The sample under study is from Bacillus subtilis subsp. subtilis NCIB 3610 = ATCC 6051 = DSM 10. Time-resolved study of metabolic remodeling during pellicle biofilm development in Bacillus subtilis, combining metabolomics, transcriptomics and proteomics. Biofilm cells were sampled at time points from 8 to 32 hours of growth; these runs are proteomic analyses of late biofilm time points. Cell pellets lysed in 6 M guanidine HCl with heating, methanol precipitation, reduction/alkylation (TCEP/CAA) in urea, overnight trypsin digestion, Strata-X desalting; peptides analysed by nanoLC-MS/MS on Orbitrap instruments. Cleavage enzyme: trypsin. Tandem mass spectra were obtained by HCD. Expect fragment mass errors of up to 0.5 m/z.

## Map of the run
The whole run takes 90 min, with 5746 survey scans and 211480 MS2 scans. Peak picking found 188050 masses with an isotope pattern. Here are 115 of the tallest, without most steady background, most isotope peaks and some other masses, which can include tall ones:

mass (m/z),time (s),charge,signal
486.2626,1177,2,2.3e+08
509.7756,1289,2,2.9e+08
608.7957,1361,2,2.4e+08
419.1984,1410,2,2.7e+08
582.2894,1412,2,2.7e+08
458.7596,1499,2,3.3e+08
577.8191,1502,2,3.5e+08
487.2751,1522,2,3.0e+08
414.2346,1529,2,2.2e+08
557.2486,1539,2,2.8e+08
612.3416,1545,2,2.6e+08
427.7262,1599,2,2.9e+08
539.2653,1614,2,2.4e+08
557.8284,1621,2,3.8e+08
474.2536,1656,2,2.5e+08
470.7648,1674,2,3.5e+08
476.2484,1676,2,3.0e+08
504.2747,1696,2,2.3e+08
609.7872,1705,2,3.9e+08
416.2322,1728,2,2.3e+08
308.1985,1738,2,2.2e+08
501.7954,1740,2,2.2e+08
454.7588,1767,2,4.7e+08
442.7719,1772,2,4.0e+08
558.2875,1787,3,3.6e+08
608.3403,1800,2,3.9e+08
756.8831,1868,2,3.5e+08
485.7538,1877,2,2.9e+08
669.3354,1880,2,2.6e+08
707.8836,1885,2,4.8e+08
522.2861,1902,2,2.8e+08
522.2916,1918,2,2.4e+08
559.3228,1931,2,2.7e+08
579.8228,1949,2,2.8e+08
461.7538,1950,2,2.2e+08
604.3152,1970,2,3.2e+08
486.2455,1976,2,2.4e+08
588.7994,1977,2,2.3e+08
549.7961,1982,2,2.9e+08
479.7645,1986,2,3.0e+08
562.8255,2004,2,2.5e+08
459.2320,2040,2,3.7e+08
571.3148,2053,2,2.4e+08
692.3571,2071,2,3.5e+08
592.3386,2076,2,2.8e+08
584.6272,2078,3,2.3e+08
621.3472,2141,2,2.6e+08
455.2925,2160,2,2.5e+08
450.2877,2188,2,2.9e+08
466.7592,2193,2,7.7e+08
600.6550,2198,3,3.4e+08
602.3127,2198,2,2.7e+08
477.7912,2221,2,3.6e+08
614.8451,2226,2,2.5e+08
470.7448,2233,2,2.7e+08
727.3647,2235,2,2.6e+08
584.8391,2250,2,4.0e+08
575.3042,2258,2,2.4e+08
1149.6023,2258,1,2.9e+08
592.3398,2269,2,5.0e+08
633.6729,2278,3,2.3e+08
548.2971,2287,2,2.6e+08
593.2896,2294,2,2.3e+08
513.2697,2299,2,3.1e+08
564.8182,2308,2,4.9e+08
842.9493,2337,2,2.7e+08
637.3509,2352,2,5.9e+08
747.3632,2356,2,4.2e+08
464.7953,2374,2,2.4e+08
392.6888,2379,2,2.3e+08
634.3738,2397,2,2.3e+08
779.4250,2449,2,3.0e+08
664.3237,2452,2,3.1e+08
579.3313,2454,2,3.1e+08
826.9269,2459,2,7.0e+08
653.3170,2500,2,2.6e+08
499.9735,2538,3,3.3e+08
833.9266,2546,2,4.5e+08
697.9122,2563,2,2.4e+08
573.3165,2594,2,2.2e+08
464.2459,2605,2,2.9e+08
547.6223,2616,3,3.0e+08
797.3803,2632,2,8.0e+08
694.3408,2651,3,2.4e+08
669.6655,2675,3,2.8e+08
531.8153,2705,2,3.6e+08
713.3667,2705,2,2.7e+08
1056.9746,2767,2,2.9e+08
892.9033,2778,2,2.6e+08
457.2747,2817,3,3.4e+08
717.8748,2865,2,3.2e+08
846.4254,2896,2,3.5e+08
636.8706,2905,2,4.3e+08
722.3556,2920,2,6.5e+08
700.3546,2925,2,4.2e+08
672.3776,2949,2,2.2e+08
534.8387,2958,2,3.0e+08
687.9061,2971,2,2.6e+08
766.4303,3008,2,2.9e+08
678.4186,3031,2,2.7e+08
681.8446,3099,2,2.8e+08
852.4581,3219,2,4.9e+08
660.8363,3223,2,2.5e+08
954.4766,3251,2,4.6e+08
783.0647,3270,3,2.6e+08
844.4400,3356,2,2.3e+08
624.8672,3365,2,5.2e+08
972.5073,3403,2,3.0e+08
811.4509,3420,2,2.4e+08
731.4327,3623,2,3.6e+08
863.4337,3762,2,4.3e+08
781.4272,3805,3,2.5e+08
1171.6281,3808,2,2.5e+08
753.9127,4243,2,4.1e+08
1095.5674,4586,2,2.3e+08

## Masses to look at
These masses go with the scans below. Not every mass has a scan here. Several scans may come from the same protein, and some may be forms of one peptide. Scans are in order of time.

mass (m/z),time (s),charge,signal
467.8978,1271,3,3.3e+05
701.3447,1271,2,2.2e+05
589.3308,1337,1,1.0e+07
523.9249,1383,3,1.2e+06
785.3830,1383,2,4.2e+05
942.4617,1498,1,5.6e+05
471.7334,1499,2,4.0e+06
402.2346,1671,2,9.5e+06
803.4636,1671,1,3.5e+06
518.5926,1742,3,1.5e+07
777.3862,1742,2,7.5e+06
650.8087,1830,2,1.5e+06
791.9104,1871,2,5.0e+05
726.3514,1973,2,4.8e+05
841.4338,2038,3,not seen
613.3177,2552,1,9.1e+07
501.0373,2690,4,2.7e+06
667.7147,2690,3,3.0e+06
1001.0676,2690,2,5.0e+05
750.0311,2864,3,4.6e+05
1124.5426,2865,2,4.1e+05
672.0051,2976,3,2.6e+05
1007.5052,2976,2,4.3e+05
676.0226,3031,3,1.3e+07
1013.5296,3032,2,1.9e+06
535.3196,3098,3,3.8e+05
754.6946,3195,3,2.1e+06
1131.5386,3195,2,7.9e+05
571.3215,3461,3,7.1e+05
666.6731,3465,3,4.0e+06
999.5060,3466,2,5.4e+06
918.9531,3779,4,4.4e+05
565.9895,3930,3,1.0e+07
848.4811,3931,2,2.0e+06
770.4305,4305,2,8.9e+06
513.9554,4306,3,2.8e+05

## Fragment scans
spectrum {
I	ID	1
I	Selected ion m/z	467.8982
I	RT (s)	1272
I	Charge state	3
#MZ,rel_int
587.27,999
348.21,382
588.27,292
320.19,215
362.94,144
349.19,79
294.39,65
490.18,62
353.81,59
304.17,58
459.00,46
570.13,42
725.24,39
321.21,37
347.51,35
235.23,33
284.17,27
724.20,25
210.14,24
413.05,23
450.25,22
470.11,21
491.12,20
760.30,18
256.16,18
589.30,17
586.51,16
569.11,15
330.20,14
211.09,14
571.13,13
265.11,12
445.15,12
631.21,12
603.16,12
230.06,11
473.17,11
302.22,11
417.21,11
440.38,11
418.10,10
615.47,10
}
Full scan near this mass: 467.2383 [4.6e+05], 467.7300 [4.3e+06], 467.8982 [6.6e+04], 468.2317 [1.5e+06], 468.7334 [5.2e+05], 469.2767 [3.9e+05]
Candidate sequences:
1. TAGQMNTIDHSVK (prob. 0.90)
Assigned peaks: 587.27 y10(2+); 470.11 y4

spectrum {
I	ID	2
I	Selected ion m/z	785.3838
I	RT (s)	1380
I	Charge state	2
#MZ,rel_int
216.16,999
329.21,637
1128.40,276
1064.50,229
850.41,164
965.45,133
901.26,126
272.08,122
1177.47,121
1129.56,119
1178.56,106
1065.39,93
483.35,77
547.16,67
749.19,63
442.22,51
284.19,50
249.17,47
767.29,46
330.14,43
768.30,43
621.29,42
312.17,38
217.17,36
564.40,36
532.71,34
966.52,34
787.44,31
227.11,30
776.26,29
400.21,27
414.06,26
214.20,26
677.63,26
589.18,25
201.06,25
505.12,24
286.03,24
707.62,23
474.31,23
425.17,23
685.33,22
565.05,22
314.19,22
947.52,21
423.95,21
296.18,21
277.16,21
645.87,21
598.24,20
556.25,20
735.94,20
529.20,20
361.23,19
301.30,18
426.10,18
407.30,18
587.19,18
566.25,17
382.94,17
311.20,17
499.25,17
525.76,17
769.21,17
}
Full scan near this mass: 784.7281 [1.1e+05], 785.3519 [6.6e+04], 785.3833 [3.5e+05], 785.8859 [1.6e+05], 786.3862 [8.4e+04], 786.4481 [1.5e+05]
Candidate sequences:
1. SQIIYDTSDM(ox)KPR (prob. 0.99)
Assigned peaks: 216.16 b2; 329.21 b3; 1128.40 y9; 850.41 y7; 965.45 y8; 272.08 y2; 1129.56 y9 iso1; 483.35 y8(2+); 547.16 y4; 749.19 y6; 442.22 b4; 621.29 y10(2+); 312.17 b3-NH3; 966.52 y8 iso1; 400.21 y3; 425.17 b4-NH3; 947.52 y8-H2O

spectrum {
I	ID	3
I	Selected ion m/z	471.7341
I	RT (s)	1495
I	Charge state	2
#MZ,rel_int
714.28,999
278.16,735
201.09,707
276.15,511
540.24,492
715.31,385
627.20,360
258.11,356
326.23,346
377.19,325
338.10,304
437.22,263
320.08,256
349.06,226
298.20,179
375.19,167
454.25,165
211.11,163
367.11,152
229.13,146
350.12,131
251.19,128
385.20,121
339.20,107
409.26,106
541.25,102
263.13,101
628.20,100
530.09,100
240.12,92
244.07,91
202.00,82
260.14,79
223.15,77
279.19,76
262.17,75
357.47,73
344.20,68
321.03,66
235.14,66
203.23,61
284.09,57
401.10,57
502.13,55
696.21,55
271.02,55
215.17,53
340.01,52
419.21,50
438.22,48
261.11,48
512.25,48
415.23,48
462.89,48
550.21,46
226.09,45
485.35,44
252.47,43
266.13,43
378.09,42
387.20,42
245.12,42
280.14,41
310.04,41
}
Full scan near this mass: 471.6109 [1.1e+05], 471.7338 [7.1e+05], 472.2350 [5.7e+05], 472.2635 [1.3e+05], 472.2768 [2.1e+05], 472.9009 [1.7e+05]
Candidate sequences:
1. EVSSYVMK (prob. 0.99)
Assigned peaks: 714.28 y6; 278.16 y2; 201.09 a2; 540.24 y4; 715.31 y6 iso1; 627.20 y5; 377.19 y3; 298.20 b3-H2O; 375.19 a4; 211.11 b2-H2O; 229.13 b2; 385.20 b4-H2O; 541.25 y4 iso1; 628.20 y5 iso1; 260.14 y2-H2O; 696.21 y6-H2O; 378.09 y3 iso1

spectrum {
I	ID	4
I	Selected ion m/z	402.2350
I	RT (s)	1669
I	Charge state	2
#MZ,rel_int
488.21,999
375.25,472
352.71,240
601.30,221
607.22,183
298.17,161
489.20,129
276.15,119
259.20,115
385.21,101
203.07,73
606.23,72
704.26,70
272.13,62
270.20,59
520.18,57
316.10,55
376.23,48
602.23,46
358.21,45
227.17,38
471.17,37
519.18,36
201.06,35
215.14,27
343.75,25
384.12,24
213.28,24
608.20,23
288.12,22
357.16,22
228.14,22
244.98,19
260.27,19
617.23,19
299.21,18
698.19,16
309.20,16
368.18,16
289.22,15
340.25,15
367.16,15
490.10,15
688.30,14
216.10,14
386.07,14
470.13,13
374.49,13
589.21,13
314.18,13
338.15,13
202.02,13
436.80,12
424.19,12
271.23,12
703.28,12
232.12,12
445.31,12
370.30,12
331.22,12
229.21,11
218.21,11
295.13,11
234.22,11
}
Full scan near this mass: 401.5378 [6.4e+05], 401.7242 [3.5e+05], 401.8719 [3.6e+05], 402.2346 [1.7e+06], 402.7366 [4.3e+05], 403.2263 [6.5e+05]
Candidate sequences:
1. DSILVTR (prob. 0.99)
Assigned peaks: 488.21 y4; 375.25 y3; 601.30 y5; 298.17 b3-H2O; 489.20 y4 iso1; 276.15 y2; 259.20 y2-NH3; 203.07 b2; 316.10 b3; 376.23 y3 iso1; 602.23 y5 iso1; 358.21 y3-NH3; 471.17 y4-NH3; 288.12 a3; 357.16 y3-H2O

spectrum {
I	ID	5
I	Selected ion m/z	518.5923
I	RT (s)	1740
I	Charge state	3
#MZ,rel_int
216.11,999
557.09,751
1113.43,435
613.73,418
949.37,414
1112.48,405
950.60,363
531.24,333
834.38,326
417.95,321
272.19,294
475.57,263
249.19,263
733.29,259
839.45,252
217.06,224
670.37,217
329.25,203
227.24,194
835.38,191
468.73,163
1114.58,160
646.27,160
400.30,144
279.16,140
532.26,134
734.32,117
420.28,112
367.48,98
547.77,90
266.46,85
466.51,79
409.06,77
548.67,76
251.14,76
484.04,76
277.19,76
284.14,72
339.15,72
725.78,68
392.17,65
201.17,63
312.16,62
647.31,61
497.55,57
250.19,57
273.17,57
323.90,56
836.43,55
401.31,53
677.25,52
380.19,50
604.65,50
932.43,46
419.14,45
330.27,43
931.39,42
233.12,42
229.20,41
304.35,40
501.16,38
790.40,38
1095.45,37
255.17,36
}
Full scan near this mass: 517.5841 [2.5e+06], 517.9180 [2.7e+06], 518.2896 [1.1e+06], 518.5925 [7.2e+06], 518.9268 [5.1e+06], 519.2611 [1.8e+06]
Against scan 2, the neutral mass is about 16.00 Da lighter. The peaks in common include scan 2's b2, b3, y2 and y3. Moved by the same mass, divided by the ion's charge: scan 2's y4 to 531.24, y6 to 733.29, y7 to 834.38, y8 to 949.37, y8(2+) to 475.57.
Candidate sequences:
1. SQIIYDTSDMKPR (prob. 0.99)
Assigned peaks: 216.11 b2; 557.09 y9(2+); 613.73 y10(2+); 949.37 y8; 1112.48 y9; 531.24 y4; 834.38 y7; 417.95 y7(2+); 272.19 y2; 475.57 y8(2+); 733.29 y6; 329.25 b3; 835.38 y7 iso1; 646.27 y5; 400.30 y3; 279.16 y7(3+); 532.26 y4 iso1; 734.32 y6 iso1; 367.48 y6(2+); 547.77 y9-H2O(2+); 266.46 y4(2+); 312.16 b3-NH3; 647.31 y5 iso1; 401.31 y3 iso1; 932.43 y8-NH3; 931.39 y8-H2O; 1095.45 y9-NH3; 255.17 y2-NH3

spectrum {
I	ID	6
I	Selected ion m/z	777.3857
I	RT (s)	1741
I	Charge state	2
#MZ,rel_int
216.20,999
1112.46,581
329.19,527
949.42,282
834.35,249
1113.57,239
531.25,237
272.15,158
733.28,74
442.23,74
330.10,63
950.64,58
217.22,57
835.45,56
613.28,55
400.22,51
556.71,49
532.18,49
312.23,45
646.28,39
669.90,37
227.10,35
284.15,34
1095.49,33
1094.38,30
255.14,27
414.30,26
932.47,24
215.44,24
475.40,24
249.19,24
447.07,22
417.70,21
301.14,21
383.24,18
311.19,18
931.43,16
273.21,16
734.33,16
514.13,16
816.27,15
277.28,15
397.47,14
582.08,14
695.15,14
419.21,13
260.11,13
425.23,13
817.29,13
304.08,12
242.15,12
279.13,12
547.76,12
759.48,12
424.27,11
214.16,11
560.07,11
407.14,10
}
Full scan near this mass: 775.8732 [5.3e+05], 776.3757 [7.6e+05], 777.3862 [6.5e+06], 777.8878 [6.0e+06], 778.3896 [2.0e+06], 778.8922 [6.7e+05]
The same neutral mass as scan 5, in a different charge state and at about the same time. The peaks in common include scan 5's y6, y7, y7(2+), y8, y8(2+), y9, y9(2+) and y10(2+).
Candidate sequences:
1. SQIIYDTSDMKPR (prob. 0.99)
Assigned peaks: 216.20 b2; 1112.46 y9; 329.19 b3; 949.42 y8; 834.35 y7; 1113.57 y9 iso1; 531.25 y4; 272.15 y2; 733.28 y6; 442.23 b4; 835.45 y7 iso1; 613.28 y10(2+); 400.22 y3; 556.71 y9(2+); 532.18 y4 iso1; 312.23 b3-NH3; 646.28 y5; 669.90 y11(2+); 1095.49 y9-NH3; 1094.38 y9-H2O; 255.14 y2-NH3; 414.30 a4; 932.47 y8-NH3; 475.40 y8(2+); 417.70 y7(2+); 301.14 a3; 734.33 y6 iso1

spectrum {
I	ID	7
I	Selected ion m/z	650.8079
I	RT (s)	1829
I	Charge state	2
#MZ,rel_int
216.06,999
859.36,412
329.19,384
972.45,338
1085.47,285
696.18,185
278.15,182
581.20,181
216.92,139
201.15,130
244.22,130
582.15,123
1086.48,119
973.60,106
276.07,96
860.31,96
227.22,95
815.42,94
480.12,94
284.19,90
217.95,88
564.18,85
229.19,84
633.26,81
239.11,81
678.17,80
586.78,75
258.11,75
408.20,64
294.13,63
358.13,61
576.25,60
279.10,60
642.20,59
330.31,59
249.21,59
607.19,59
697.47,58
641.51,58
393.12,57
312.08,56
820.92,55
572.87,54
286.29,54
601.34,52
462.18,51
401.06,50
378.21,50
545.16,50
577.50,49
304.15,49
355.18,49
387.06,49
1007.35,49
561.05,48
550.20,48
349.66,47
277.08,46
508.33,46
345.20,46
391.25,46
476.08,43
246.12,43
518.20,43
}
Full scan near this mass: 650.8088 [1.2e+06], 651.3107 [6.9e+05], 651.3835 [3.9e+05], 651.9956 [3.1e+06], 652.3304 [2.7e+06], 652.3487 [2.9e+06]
Against scan 5, the neutral mass is about 253.15 Da lighter. The peaks in common include scan 5's b2 and b3. Shifted by that mass: that scan's y4 to 278.15 (y2 here), y5 to 393.12 (y3 here), y6 to 480.12 (y4 here), y7 to 581.20 (y5 here), y8 to 696.18 (y6 here).
Candidate sequences:
1. SQIIYDTSDMK (prob. 0.99)
Assigned peaks: 216.06 b2; 859.36 y7; 329.19 b3; 972.45 y8; 1085.47 y9; 696.18 y6; 278.15 y2; 581.20 y5; 1086.48 y9 iso1; 973.60 y8 iso1; 860.31 y7 iso1; 480.12 y4; 564.18 y5-NH3; 678.17 y6-H2O; 393.12 y3; 312.08 b3-NH3; 462.18 y4-H2O

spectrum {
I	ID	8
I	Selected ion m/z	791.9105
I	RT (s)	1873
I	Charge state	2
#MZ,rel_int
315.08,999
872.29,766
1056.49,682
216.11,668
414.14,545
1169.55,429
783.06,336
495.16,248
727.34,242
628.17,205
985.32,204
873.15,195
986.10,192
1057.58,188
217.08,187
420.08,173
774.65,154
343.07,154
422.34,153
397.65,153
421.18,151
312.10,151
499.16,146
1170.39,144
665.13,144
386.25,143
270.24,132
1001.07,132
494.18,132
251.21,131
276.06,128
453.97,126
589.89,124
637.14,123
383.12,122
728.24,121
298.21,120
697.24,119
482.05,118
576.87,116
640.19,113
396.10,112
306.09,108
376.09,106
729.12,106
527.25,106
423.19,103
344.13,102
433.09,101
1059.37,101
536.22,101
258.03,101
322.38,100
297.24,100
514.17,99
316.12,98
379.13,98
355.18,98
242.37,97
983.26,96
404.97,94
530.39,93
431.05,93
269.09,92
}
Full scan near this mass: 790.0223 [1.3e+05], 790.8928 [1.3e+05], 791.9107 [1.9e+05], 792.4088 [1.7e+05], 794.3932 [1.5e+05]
Candidate sequences:
1. SQVVIAIGC(cam)TGGQHR (prob. 0.99)
Assigned peaks: 315.08 b3; 872.29 y8; 1056.49 y10; 216.11 b2; 414.14 b4; 1169.55 y11; 783.06 precursor-H2O(2+); 985.32 y9; 873.15 y8 iso1; 1057.58 y10 iso1; 312.10 y2; 499.16 a5; 1170.39 y11 iso1; 386.25 a4; 396.10 b4-H2O; 527.25 b5; 536.22 y5-H2O

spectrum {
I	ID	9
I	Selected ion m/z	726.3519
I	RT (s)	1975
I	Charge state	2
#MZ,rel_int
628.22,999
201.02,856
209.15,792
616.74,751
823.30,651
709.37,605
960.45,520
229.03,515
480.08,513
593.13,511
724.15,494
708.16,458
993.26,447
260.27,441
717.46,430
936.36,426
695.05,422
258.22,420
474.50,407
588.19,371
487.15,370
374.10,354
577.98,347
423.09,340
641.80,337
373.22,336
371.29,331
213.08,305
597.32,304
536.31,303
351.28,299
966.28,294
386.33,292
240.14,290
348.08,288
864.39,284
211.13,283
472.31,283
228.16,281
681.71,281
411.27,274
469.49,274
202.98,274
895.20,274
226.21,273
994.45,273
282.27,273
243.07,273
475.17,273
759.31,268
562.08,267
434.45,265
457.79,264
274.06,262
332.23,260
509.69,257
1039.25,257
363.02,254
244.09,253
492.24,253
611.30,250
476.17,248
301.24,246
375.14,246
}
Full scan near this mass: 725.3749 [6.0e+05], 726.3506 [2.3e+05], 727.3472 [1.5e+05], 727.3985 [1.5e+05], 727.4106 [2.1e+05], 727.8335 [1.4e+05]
Candidate sequences:
1. EVETGLVMTDETK (prob. 0.99)
Assigned peaks: 201.02 a2; 823.30 y7; 960.45 b9; 229.03 b2; 593.13 y5; 724.15 y6; 993.26 y9; 717.46 precursor-H2O(2+); 936.36 y8; 211.13 b2-H2O; 994.45 y9 iso1; 475.17 y4-NH3; 492.24 y4; 611.30 b6-H2O

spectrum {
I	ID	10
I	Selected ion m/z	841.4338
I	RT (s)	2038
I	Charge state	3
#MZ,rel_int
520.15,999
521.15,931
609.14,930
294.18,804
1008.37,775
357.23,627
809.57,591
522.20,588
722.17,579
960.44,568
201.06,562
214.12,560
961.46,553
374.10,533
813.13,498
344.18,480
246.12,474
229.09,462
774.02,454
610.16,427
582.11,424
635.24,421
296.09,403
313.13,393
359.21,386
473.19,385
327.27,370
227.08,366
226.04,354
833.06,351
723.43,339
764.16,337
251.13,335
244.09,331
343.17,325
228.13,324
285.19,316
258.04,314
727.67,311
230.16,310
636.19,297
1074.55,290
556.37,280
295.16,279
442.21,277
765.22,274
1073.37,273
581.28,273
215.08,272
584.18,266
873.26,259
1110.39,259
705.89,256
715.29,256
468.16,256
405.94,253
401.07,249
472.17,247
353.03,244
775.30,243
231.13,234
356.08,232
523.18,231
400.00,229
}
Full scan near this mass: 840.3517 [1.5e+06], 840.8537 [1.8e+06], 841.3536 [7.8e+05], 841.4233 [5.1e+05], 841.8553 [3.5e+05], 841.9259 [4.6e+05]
Candidate sequences:
1. AAAVITETSADSTEVSSKGETLVQK (prob. 0.90)
Assigned peaks: 214.12 b3; 374.10 y3; 313.13 b4; 356.08 y3-H2O

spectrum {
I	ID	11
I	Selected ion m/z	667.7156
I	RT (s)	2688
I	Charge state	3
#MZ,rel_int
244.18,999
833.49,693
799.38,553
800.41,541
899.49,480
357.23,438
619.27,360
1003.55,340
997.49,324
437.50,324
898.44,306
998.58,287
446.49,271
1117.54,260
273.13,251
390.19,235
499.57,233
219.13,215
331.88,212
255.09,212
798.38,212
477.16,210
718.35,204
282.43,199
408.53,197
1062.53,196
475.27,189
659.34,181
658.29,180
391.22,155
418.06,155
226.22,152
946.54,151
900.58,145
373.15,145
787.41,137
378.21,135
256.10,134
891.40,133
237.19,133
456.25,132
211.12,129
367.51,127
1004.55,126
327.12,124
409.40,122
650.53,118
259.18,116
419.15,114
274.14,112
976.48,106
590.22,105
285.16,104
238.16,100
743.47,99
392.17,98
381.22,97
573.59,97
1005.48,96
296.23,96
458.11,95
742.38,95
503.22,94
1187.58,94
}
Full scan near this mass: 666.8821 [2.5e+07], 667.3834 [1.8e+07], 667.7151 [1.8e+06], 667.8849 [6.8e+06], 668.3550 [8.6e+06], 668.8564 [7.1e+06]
Candidate sequences:
1. RSHPLAATGLPLEGIALER (prob. 0.99)
Assigned peaks: 244.18 b2; 997.49 y9; 437.50 b9-H2O(2+); 446.49 b9(2+); 499.57 y9(2+); 331.88 b6(2+); 658.29 y6; 226.22 b2-H2O; 787.41 y7; 891.40 b9; 381.22 b3; 296.23 b5(2+)

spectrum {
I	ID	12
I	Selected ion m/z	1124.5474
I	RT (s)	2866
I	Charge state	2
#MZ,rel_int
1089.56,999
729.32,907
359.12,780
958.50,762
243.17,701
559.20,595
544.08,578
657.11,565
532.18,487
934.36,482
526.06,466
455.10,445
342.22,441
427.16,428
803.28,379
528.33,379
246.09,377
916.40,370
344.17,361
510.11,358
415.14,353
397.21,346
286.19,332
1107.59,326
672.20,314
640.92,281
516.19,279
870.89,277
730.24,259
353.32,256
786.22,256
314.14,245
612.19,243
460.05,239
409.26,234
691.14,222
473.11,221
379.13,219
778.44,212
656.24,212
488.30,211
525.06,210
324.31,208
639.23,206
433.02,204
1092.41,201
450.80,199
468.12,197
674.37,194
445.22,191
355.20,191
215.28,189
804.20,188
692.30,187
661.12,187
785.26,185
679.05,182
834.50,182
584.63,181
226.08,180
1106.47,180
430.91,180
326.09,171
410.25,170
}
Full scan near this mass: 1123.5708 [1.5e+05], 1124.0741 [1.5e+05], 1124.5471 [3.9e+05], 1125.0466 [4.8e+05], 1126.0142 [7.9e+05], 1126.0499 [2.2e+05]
Candidate sequences:
1. IETTTEQINEMNDGLAELAR (prob. 0.98)
Assigned peaks: 1089.56 y10; 729.32 y7; 359.12 y3; 958.50 y9; 243.17 b2; 559.20 y5; 427.16 b4-H2O; 803.28 b7; 528.33 b5-H2O; 246.09 y2; 916.40 b8; 344.17 b3; 672.20 y6; 730.24 y7 iso1; 786.22 b7-NH3; 488.30 y4; 445.22 b4; 804.20 b7 iso1; 785.26 b7-H2O; 326.09 b3-H2O

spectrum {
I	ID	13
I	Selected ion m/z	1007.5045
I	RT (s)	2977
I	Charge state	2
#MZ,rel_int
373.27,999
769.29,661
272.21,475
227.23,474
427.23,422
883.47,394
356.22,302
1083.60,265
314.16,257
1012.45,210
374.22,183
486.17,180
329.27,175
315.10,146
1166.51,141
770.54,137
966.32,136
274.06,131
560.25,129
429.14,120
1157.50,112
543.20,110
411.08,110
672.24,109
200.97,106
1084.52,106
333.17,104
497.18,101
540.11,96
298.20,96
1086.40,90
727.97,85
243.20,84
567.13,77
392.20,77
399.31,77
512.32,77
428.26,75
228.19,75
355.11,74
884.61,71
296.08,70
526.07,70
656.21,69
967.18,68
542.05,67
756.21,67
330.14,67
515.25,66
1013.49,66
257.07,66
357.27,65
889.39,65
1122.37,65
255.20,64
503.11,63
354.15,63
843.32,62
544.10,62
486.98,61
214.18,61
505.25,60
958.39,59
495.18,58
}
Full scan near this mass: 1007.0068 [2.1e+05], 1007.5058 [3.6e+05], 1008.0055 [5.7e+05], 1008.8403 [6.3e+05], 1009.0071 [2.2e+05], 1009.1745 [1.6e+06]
Candidate sequences:
1. LIEALDEM(ox)AENPWITPR (prob. 0.99)
Assigned peaks: 373.27 y3; 769.29 y6; 272.21 y2; 227.23 b2; 427.23 b4; 883.47 y7; 356.22 b3; 1083.60 y9; 1012.45 y8; 374.22 y3 iso1; 486.17 y4; 672.24 y5; 1084.52 y9 iso1; 540.11 b5; 399.31 a4; 512.32 a5; 428.26 b4 iso1; 355.11 y3-H2O; 884.61 y7 iso1; 1013.49 y8 iso1; 357.27 b3 iso1; 255.20 y2-NH3; 486.98 y4 iso1

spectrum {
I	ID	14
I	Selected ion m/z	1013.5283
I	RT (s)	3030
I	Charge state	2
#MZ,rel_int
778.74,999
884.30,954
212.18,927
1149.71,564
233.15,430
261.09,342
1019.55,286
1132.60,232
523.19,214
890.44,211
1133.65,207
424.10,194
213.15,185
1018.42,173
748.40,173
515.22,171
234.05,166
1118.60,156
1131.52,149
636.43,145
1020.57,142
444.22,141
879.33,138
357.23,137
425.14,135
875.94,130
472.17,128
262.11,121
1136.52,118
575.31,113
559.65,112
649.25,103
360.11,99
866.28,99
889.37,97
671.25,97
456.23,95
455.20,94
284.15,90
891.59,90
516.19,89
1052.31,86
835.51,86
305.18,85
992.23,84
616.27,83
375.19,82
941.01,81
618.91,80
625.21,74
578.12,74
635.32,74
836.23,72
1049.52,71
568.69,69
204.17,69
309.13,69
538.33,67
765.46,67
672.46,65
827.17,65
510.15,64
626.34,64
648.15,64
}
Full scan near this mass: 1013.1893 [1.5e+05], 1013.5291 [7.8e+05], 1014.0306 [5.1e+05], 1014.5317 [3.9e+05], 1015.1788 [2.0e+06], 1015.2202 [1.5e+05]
Candidate sequences:
1. FLPNPYYIESMRPLTGK (prob. 0.90)
Assigned peaks: 233.15 a2; 261.09 b2; 1018.42 y9; 515.22 y5; 1131.52 y10; 444.22 a4; 472.17 b4; 889.37 y8; 671.25 y6; 455.20 b4-NH3; 305.18 y3; 204.17 y2; 648.15 y11(2+)

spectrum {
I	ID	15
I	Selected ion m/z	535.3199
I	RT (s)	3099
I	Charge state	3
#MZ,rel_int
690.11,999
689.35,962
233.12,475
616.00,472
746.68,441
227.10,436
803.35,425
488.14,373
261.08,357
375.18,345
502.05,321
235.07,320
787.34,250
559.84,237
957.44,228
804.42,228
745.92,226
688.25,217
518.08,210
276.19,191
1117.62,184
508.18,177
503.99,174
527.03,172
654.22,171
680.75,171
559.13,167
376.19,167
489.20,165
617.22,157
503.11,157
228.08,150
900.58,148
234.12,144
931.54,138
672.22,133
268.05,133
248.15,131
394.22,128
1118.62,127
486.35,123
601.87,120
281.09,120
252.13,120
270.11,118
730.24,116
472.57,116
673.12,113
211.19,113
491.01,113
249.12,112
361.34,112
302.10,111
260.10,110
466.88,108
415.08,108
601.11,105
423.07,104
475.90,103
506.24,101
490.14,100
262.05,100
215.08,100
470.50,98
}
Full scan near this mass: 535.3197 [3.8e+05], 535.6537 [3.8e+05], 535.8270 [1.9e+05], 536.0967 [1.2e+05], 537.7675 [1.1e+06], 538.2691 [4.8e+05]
Against scan 4, the neutral mass is about 800.48 Da heavier. The peaks in common include that scan's y2, y3 and y4.
Candidate sequences:
1. ILFLDAKDSILVTR (prob. 0.99)
Assigned peaks: 689.35 y12(2+); 616.00 y11(2+); 227.10 b2; 803.35 y7; 488.14 y4; 375.18 y3; 502.05 y9(2+) or b9(2+); 804.42 y7 iso1; 745.92 y13(2+); 688.25 y6; 276.19 y2; 1117.62 y10; 559.13 b10(2+) or y10(2+); 489.20 y4 iso1; 931.54 y8; 1118.62 y10 iso1

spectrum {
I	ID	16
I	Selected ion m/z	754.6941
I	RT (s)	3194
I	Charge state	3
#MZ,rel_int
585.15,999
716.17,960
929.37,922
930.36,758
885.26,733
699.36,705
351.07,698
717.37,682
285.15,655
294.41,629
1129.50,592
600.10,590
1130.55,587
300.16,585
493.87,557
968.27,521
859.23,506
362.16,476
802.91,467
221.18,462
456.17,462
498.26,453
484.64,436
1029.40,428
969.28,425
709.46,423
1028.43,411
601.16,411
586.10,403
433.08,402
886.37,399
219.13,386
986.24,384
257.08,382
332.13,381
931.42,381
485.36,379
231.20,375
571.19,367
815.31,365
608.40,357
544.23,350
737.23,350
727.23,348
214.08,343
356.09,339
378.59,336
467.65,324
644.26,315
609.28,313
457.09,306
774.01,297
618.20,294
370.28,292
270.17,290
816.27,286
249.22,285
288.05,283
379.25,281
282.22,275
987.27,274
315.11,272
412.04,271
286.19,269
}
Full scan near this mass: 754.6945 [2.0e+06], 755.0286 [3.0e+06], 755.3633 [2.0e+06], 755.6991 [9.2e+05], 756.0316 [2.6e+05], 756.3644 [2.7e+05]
Candidate sequences:
1. HFATNQGETFTVNVMSFGFK (prob. 0.99)
Assigned peaks: 585.15 y5; 716.17 y6; 929.37 y8; 885.26 b8; 699.36 b6; 351.07 y3; 285.15 b2; 1129.50 y10; 493.87 b9(2+); 498.26 y4; 1028.43 y9; 586.10 y5 iso1; 886.37 b8 iso1; 986.24 b9; 257.08 a2; 571.19 b5; 815.31 y7; 356.09 b3; 774.01 b14(2+); 618.20 b11(2+); 987.27 b9 iso1

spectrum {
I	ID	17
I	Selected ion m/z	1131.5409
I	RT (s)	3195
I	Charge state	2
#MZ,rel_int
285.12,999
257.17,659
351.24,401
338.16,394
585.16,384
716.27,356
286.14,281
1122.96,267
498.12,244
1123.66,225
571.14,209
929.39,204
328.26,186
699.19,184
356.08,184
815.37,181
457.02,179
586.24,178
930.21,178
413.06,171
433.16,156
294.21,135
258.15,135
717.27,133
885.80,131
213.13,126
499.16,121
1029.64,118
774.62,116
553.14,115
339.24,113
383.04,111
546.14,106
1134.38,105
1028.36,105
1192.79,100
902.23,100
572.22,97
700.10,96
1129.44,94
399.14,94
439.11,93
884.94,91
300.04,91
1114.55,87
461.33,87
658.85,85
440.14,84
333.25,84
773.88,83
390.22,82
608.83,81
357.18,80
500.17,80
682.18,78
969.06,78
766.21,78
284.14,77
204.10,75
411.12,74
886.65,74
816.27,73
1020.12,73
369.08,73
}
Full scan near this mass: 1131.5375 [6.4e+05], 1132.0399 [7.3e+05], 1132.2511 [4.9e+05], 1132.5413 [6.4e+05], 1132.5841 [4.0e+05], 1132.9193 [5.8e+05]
The same neutral mass as scan 16, at another charge and at about the same time. Recurring here: that scan's y3, y4, y5, y6, y7, y8, y9 and y10.
Candidate sequences:
1. HFATNQGETFTVNVMSFGFK (prob. 0.99)
Assigned peaks: 285.12 b2; 257.17 a2; 351.24 y3; 338.16 b3-H2O; 585.16 y5; 716.27 y6; 498.12 y4; 571.14 b5; 929.39 y8; 328.26 a3; 699.19 b6; 356.08 b3; 815.37 y7; 457.02 b4; 586.24 y5 iso1; 294.21 y2; 717.27 y6 iso1; 553.14 b5-H2O; 1028.36 y9; 572.22 b5 iso1; 700.10 b6 iso1; 1129.44 y10; 439.11 b4-H2O; 682.18 b6-NH3; 816.27 y7 iso1

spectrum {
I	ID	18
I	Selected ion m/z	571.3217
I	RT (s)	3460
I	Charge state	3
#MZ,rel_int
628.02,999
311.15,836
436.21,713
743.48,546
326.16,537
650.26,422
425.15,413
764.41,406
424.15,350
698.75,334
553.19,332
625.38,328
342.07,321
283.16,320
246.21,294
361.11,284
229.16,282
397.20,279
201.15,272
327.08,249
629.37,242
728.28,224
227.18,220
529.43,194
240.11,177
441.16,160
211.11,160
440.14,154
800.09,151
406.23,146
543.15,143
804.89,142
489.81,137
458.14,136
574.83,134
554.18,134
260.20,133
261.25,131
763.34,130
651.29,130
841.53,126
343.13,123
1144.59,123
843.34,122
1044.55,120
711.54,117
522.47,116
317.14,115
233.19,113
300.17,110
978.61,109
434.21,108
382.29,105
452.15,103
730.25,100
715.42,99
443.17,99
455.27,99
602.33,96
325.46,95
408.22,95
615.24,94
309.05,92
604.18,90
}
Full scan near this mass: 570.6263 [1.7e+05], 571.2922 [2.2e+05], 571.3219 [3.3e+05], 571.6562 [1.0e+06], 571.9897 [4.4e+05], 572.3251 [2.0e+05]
Candidate sequences:
1. LIDLLSFM(ox)LPSYKR (prob. 0.99)
Assigned peaks: 743.48 y12(2+); 650.26 y5; 553.19 y4; 342.07 b3; 629.37 y10(2+); 227.18 b2; 529.43 y8(2+); 800.09 y13(2+); 554.18 y4 iso1; 763.34 y6; 651.29 y5 iso1; 1144.59 y9; 382.29 y6(2+) or y9(3+); 455.27 b4

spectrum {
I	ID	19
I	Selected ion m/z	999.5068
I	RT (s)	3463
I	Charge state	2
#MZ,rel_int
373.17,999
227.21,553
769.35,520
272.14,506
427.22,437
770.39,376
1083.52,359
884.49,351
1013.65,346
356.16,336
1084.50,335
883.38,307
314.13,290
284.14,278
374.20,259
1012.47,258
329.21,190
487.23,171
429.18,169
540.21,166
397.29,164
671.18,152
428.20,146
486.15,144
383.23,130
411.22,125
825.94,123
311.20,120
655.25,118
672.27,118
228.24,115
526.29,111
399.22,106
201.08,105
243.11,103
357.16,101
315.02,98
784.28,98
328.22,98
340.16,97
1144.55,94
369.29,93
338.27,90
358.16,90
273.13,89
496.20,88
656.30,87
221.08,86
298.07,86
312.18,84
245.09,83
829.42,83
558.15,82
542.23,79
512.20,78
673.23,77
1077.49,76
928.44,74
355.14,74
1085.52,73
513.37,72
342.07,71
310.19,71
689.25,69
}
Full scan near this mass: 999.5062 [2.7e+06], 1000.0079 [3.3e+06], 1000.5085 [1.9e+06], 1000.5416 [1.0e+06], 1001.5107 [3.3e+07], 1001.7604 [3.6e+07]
Against scan 13, the neutral mass is about 16.00 Da lighter. Shared peaks include scan 13's b5, y2, y3, y4, y6, y7, y8 and y9.
Candidate sequences:
1. LIEALDEMAENPWITPR (prob. 0.99)
Assigned peaks: 373.17 y3; 227.21 b2; 769.35 y6; 272.14 y2; 427.22 b4; 1083.52 y9; 356.16 b3; 883.38 y7; 374.20 y3 iso1; 1012.47 y8; 540.21 b5; 428.20 b4 iso1; 486.15 y4; 655.25 b6; 399.22 a4; 357.16 b3 iso1; 784.28 b7; 328.22 a3; 542.23 y9(2+); 512.20 a5; 355.14 y3-H2O

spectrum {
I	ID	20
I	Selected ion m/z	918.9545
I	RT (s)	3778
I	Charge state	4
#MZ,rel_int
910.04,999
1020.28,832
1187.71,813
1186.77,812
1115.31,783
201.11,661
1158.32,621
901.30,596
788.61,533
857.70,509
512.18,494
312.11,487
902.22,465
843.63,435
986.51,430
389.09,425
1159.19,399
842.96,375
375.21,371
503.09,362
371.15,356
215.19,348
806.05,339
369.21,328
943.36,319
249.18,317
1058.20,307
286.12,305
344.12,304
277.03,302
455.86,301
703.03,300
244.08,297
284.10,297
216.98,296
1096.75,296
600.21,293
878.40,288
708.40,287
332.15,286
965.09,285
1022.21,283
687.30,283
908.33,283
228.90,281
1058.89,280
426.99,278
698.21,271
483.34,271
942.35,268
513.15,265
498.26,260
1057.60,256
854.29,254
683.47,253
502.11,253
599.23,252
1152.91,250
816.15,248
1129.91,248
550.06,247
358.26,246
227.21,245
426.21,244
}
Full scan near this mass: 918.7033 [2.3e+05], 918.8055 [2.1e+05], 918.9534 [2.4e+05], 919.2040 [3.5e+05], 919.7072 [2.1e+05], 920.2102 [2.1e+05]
Candidate sequences:
1. ISEGDLTETIEINSKDELGVLSESFNHMAHSLR at M+1 (prob. 0.90)
2. ISEGDLTETIEIN(deam)SKDELGVLSESFNHMAHSLR (prob. 0.10)
Assigned peaks (best match): 201.11 b2; 512.18 y4; 842.96 y15(2+); 375.21 y3; 943.36 y25(3+); 600.21 y16(3+) or y10(2+); 708.40 y12(2+) or b13(2+); 698.21 b7-H2O; 483.34 y8(2+); 1057.60 y28(3+); 502.11 b5; 816.15 b15(2+); 426.21 y7(2+)

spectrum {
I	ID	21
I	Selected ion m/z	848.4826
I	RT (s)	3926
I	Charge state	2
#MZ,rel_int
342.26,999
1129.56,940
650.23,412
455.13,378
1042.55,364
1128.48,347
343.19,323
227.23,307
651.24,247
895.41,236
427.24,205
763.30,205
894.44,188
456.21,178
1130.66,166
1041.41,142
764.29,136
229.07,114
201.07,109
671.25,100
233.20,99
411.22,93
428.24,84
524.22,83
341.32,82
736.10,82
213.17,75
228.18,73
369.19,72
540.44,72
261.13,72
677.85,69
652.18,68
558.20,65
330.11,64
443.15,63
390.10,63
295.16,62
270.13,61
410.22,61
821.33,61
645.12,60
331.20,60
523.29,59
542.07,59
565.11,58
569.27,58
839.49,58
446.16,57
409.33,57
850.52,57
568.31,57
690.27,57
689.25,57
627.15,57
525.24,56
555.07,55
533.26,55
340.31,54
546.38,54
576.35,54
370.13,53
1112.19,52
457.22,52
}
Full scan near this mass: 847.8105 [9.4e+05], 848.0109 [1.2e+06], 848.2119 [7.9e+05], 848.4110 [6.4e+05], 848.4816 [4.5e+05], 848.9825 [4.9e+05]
Compared with scan 18, this peptide measures about 15.99 Da lighter. Shared peaks include scan 18's b2, b3, b4, y5 and y6. Shifted by that mass: that scan's y9 to 1128.48.
Candidate sequences:
1. LIDLLSFMLPSYKR (prob. 0.99)
Assigned peaks: 342.26 b3; 650.23 y5; 455.13 b4; 1128.48 y9; 227.23 b2; 427.24 a4; 763.30 y6; 894.44 y7; 1041.41 y8; 677.85 y11(2+); 839.49 precursor-H2O(2+); 568.31 b5

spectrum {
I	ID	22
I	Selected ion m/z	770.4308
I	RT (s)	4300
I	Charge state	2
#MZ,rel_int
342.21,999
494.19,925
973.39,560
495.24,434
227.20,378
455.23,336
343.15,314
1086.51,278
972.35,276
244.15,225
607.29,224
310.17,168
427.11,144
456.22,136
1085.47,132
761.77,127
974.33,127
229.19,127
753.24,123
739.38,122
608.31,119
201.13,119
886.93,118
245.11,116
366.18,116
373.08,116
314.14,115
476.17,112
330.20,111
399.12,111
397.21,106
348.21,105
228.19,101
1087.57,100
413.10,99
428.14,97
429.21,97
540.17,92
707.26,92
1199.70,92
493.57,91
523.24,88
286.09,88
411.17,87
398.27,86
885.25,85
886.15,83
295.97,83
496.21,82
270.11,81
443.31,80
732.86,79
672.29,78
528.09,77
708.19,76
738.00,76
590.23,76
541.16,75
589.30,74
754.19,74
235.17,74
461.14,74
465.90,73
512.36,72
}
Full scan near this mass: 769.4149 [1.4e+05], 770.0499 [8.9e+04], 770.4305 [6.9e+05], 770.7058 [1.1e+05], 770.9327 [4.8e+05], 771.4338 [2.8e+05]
Against scan 21, the neutral mass is about 156.10 Da lighter. The peaks in common include that scan's b2, b3 and b4. Moved by the same mass: that scan's y5 to 494.19 (y4 here), y6 to 607.29 (y5 here), y9 to 972.35 (y8 here).
Candidate sequences:
1. LIDLLSFMLPSYK (prob. 0.99)
Assigned peaks: 342.21 b3; 494.19 y4; 227.20 b2; 455.23 b4; 972.35 y8; 607.29 y5; 310.17 y2; 456.22 b4 iso1; 1085.47 y9; 608.31 y5 iso1; 314.14 a3; 476.17 y4-H2O; 397.21 y3; 443.31 y7(2+); 590.23 y5-NH3; 589.30 y5-H2O

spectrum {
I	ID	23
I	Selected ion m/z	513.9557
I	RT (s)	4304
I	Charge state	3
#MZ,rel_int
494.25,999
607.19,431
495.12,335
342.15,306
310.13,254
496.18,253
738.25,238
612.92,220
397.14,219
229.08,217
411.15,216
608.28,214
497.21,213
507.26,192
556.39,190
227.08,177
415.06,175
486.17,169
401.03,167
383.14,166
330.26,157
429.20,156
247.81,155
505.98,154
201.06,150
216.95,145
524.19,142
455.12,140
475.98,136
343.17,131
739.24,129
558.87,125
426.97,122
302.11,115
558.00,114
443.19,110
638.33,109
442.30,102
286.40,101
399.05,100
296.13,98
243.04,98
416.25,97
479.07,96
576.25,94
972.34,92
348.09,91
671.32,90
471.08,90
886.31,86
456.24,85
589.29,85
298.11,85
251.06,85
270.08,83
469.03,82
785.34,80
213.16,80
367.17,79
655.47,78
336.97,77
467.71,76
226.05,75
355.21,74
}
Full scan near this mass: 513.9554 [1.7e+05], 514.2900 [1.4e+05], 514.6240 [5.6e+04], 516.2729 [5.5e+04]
Same neutral mass as scan 22, at another charge and at about the same time. The peaks in common include that scan's b2, b3, y2, y3, y4, y5, y7(2+) and y8.
Candidate sequences:
1. LIDLLSFMLPSYK (prob. 0.99)
Assigned peaks: 494.25 y4; 607.19 y5; 495.12 y4 iso1; 342.15 b3; 310.13 y2; 738.25 y6; 397.14 y3; 608.28 y5 iso1; 227.08 b2; 524.19 b9(2+); 739.24 y6 iso1; 443.19 y7(2+); 972.34 y8; 589.29 y5-H2O; 655.47 b6; 467.71 b8(2+)

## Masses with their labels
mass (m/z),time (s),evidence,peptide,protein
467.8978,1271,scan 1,TAGQMNTIDHSVK,tlpA
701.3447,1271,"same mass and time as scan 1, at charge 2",TAGQMNTIDHSVK,tlpA
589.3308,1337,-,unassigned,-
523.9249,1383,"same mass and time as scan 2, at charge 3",SQIIYDTSDM(ox)KPR,yvcJ
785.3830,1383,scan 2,SQIIYDTSDM(ox)KPR,yvcJ
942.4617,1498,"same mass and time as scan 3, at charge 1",EVSSYVMK,yvcJ
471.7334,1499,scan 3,EVSSYVMK,yvcJ
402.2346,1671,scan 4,DSILVTR,yvcJ
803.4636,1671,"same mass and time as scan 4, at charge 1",DSILVTR,yvcJ
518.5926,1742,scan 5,SQIIYDTSDMKPR,yvcJ
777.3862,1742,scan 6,SQIIYDTSDMKPR,yvcJ
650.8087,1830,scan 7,SQIIYDTSDMK,yvcJ
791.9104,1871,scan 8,SQVVIAIGC(cam)TGGQHR,yvcJ
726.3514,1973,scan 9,EVETGLVMTDETK,tlpA
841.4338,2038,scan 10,AAAVITETSADSTEVSSKGETLVQK,tlpA
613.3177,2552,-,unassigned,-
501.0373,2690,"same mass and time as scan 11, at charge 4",RSHPLAATGLPLEGIALER,yvcJ
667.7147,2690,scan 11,RSHPLAATGLPLEGIALER,yvcJ
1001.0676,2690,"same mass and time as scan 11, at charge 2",RSHPLAATGLPLEGIALER,yvcJ
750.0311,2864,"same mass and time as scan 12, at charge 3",IETTTEQINEMNDGLAELAR,tlpA
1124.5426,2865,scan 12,IETTTEQINEMNDGLAELAR,tlpA
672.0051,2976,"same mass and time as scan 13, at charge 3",LIEALDEM(ox)AENPWITPR,yvcJ
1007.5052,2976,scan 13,LIEALDEM(ox)AENPWITPR,yvcJ
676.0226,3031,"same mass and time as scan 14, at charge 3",FLPNPYYIESMRPLTGK,yvcJ
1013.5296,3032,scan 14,FLPNPYYIESMRPLTGK,yvcJ
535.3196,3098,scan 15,ILFLDAKDSILVTR,yvcJ
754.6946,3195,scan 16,HFATNQGETFTVNVMSFGFK,yvcJ
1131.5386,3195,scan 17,HFATNQGETFTVNVMSFGFK,yvcJ
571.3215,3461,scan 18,LIDLLSFM(ox)LPSYKR,yvcJ
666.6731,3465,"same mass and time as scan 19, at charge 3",LIEALDEMAENPWITPR,yvcJ
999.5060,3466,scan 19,LIEALDEMAENPWITPR,yvcJ
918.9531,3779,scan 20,ISEGDLTETIEINSKDELGVLSESFNHMAHSLR at M+1,tlpA
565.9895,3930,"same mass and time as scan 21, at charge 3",LIDLLSFMLPSYKR,yvcJ
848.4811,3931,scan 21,LIDLLSFMLPSYKR,yvcJ
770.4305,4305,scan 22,LIDLLSFMLPSYK,yvcJ
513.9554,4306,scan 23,LIDLLSFMLPSYK,yvcJ

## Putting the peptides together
- Scans 1, 9, 10, 12 and 20: 5 peptides of Methyl-accepting chemotaxis protein TlpA (tlpA, P39216). These scans cover residues 319-351, 403-460 and 556-568 of its 662 residues.
- Scans 2, 3, 4, 5, 6, 7, 8, 11, 13, 14, 15, 16, 17, 18, 19, 21, 22 and 23: 12 peptides of Nucleotide-binding protein YvcJ (yvcJ, O06973). These scans cover residues 77-107, 113-131, 141-153, 162-181, 196-212, 215-222, 233-246 and 250-264 of its 295 residues.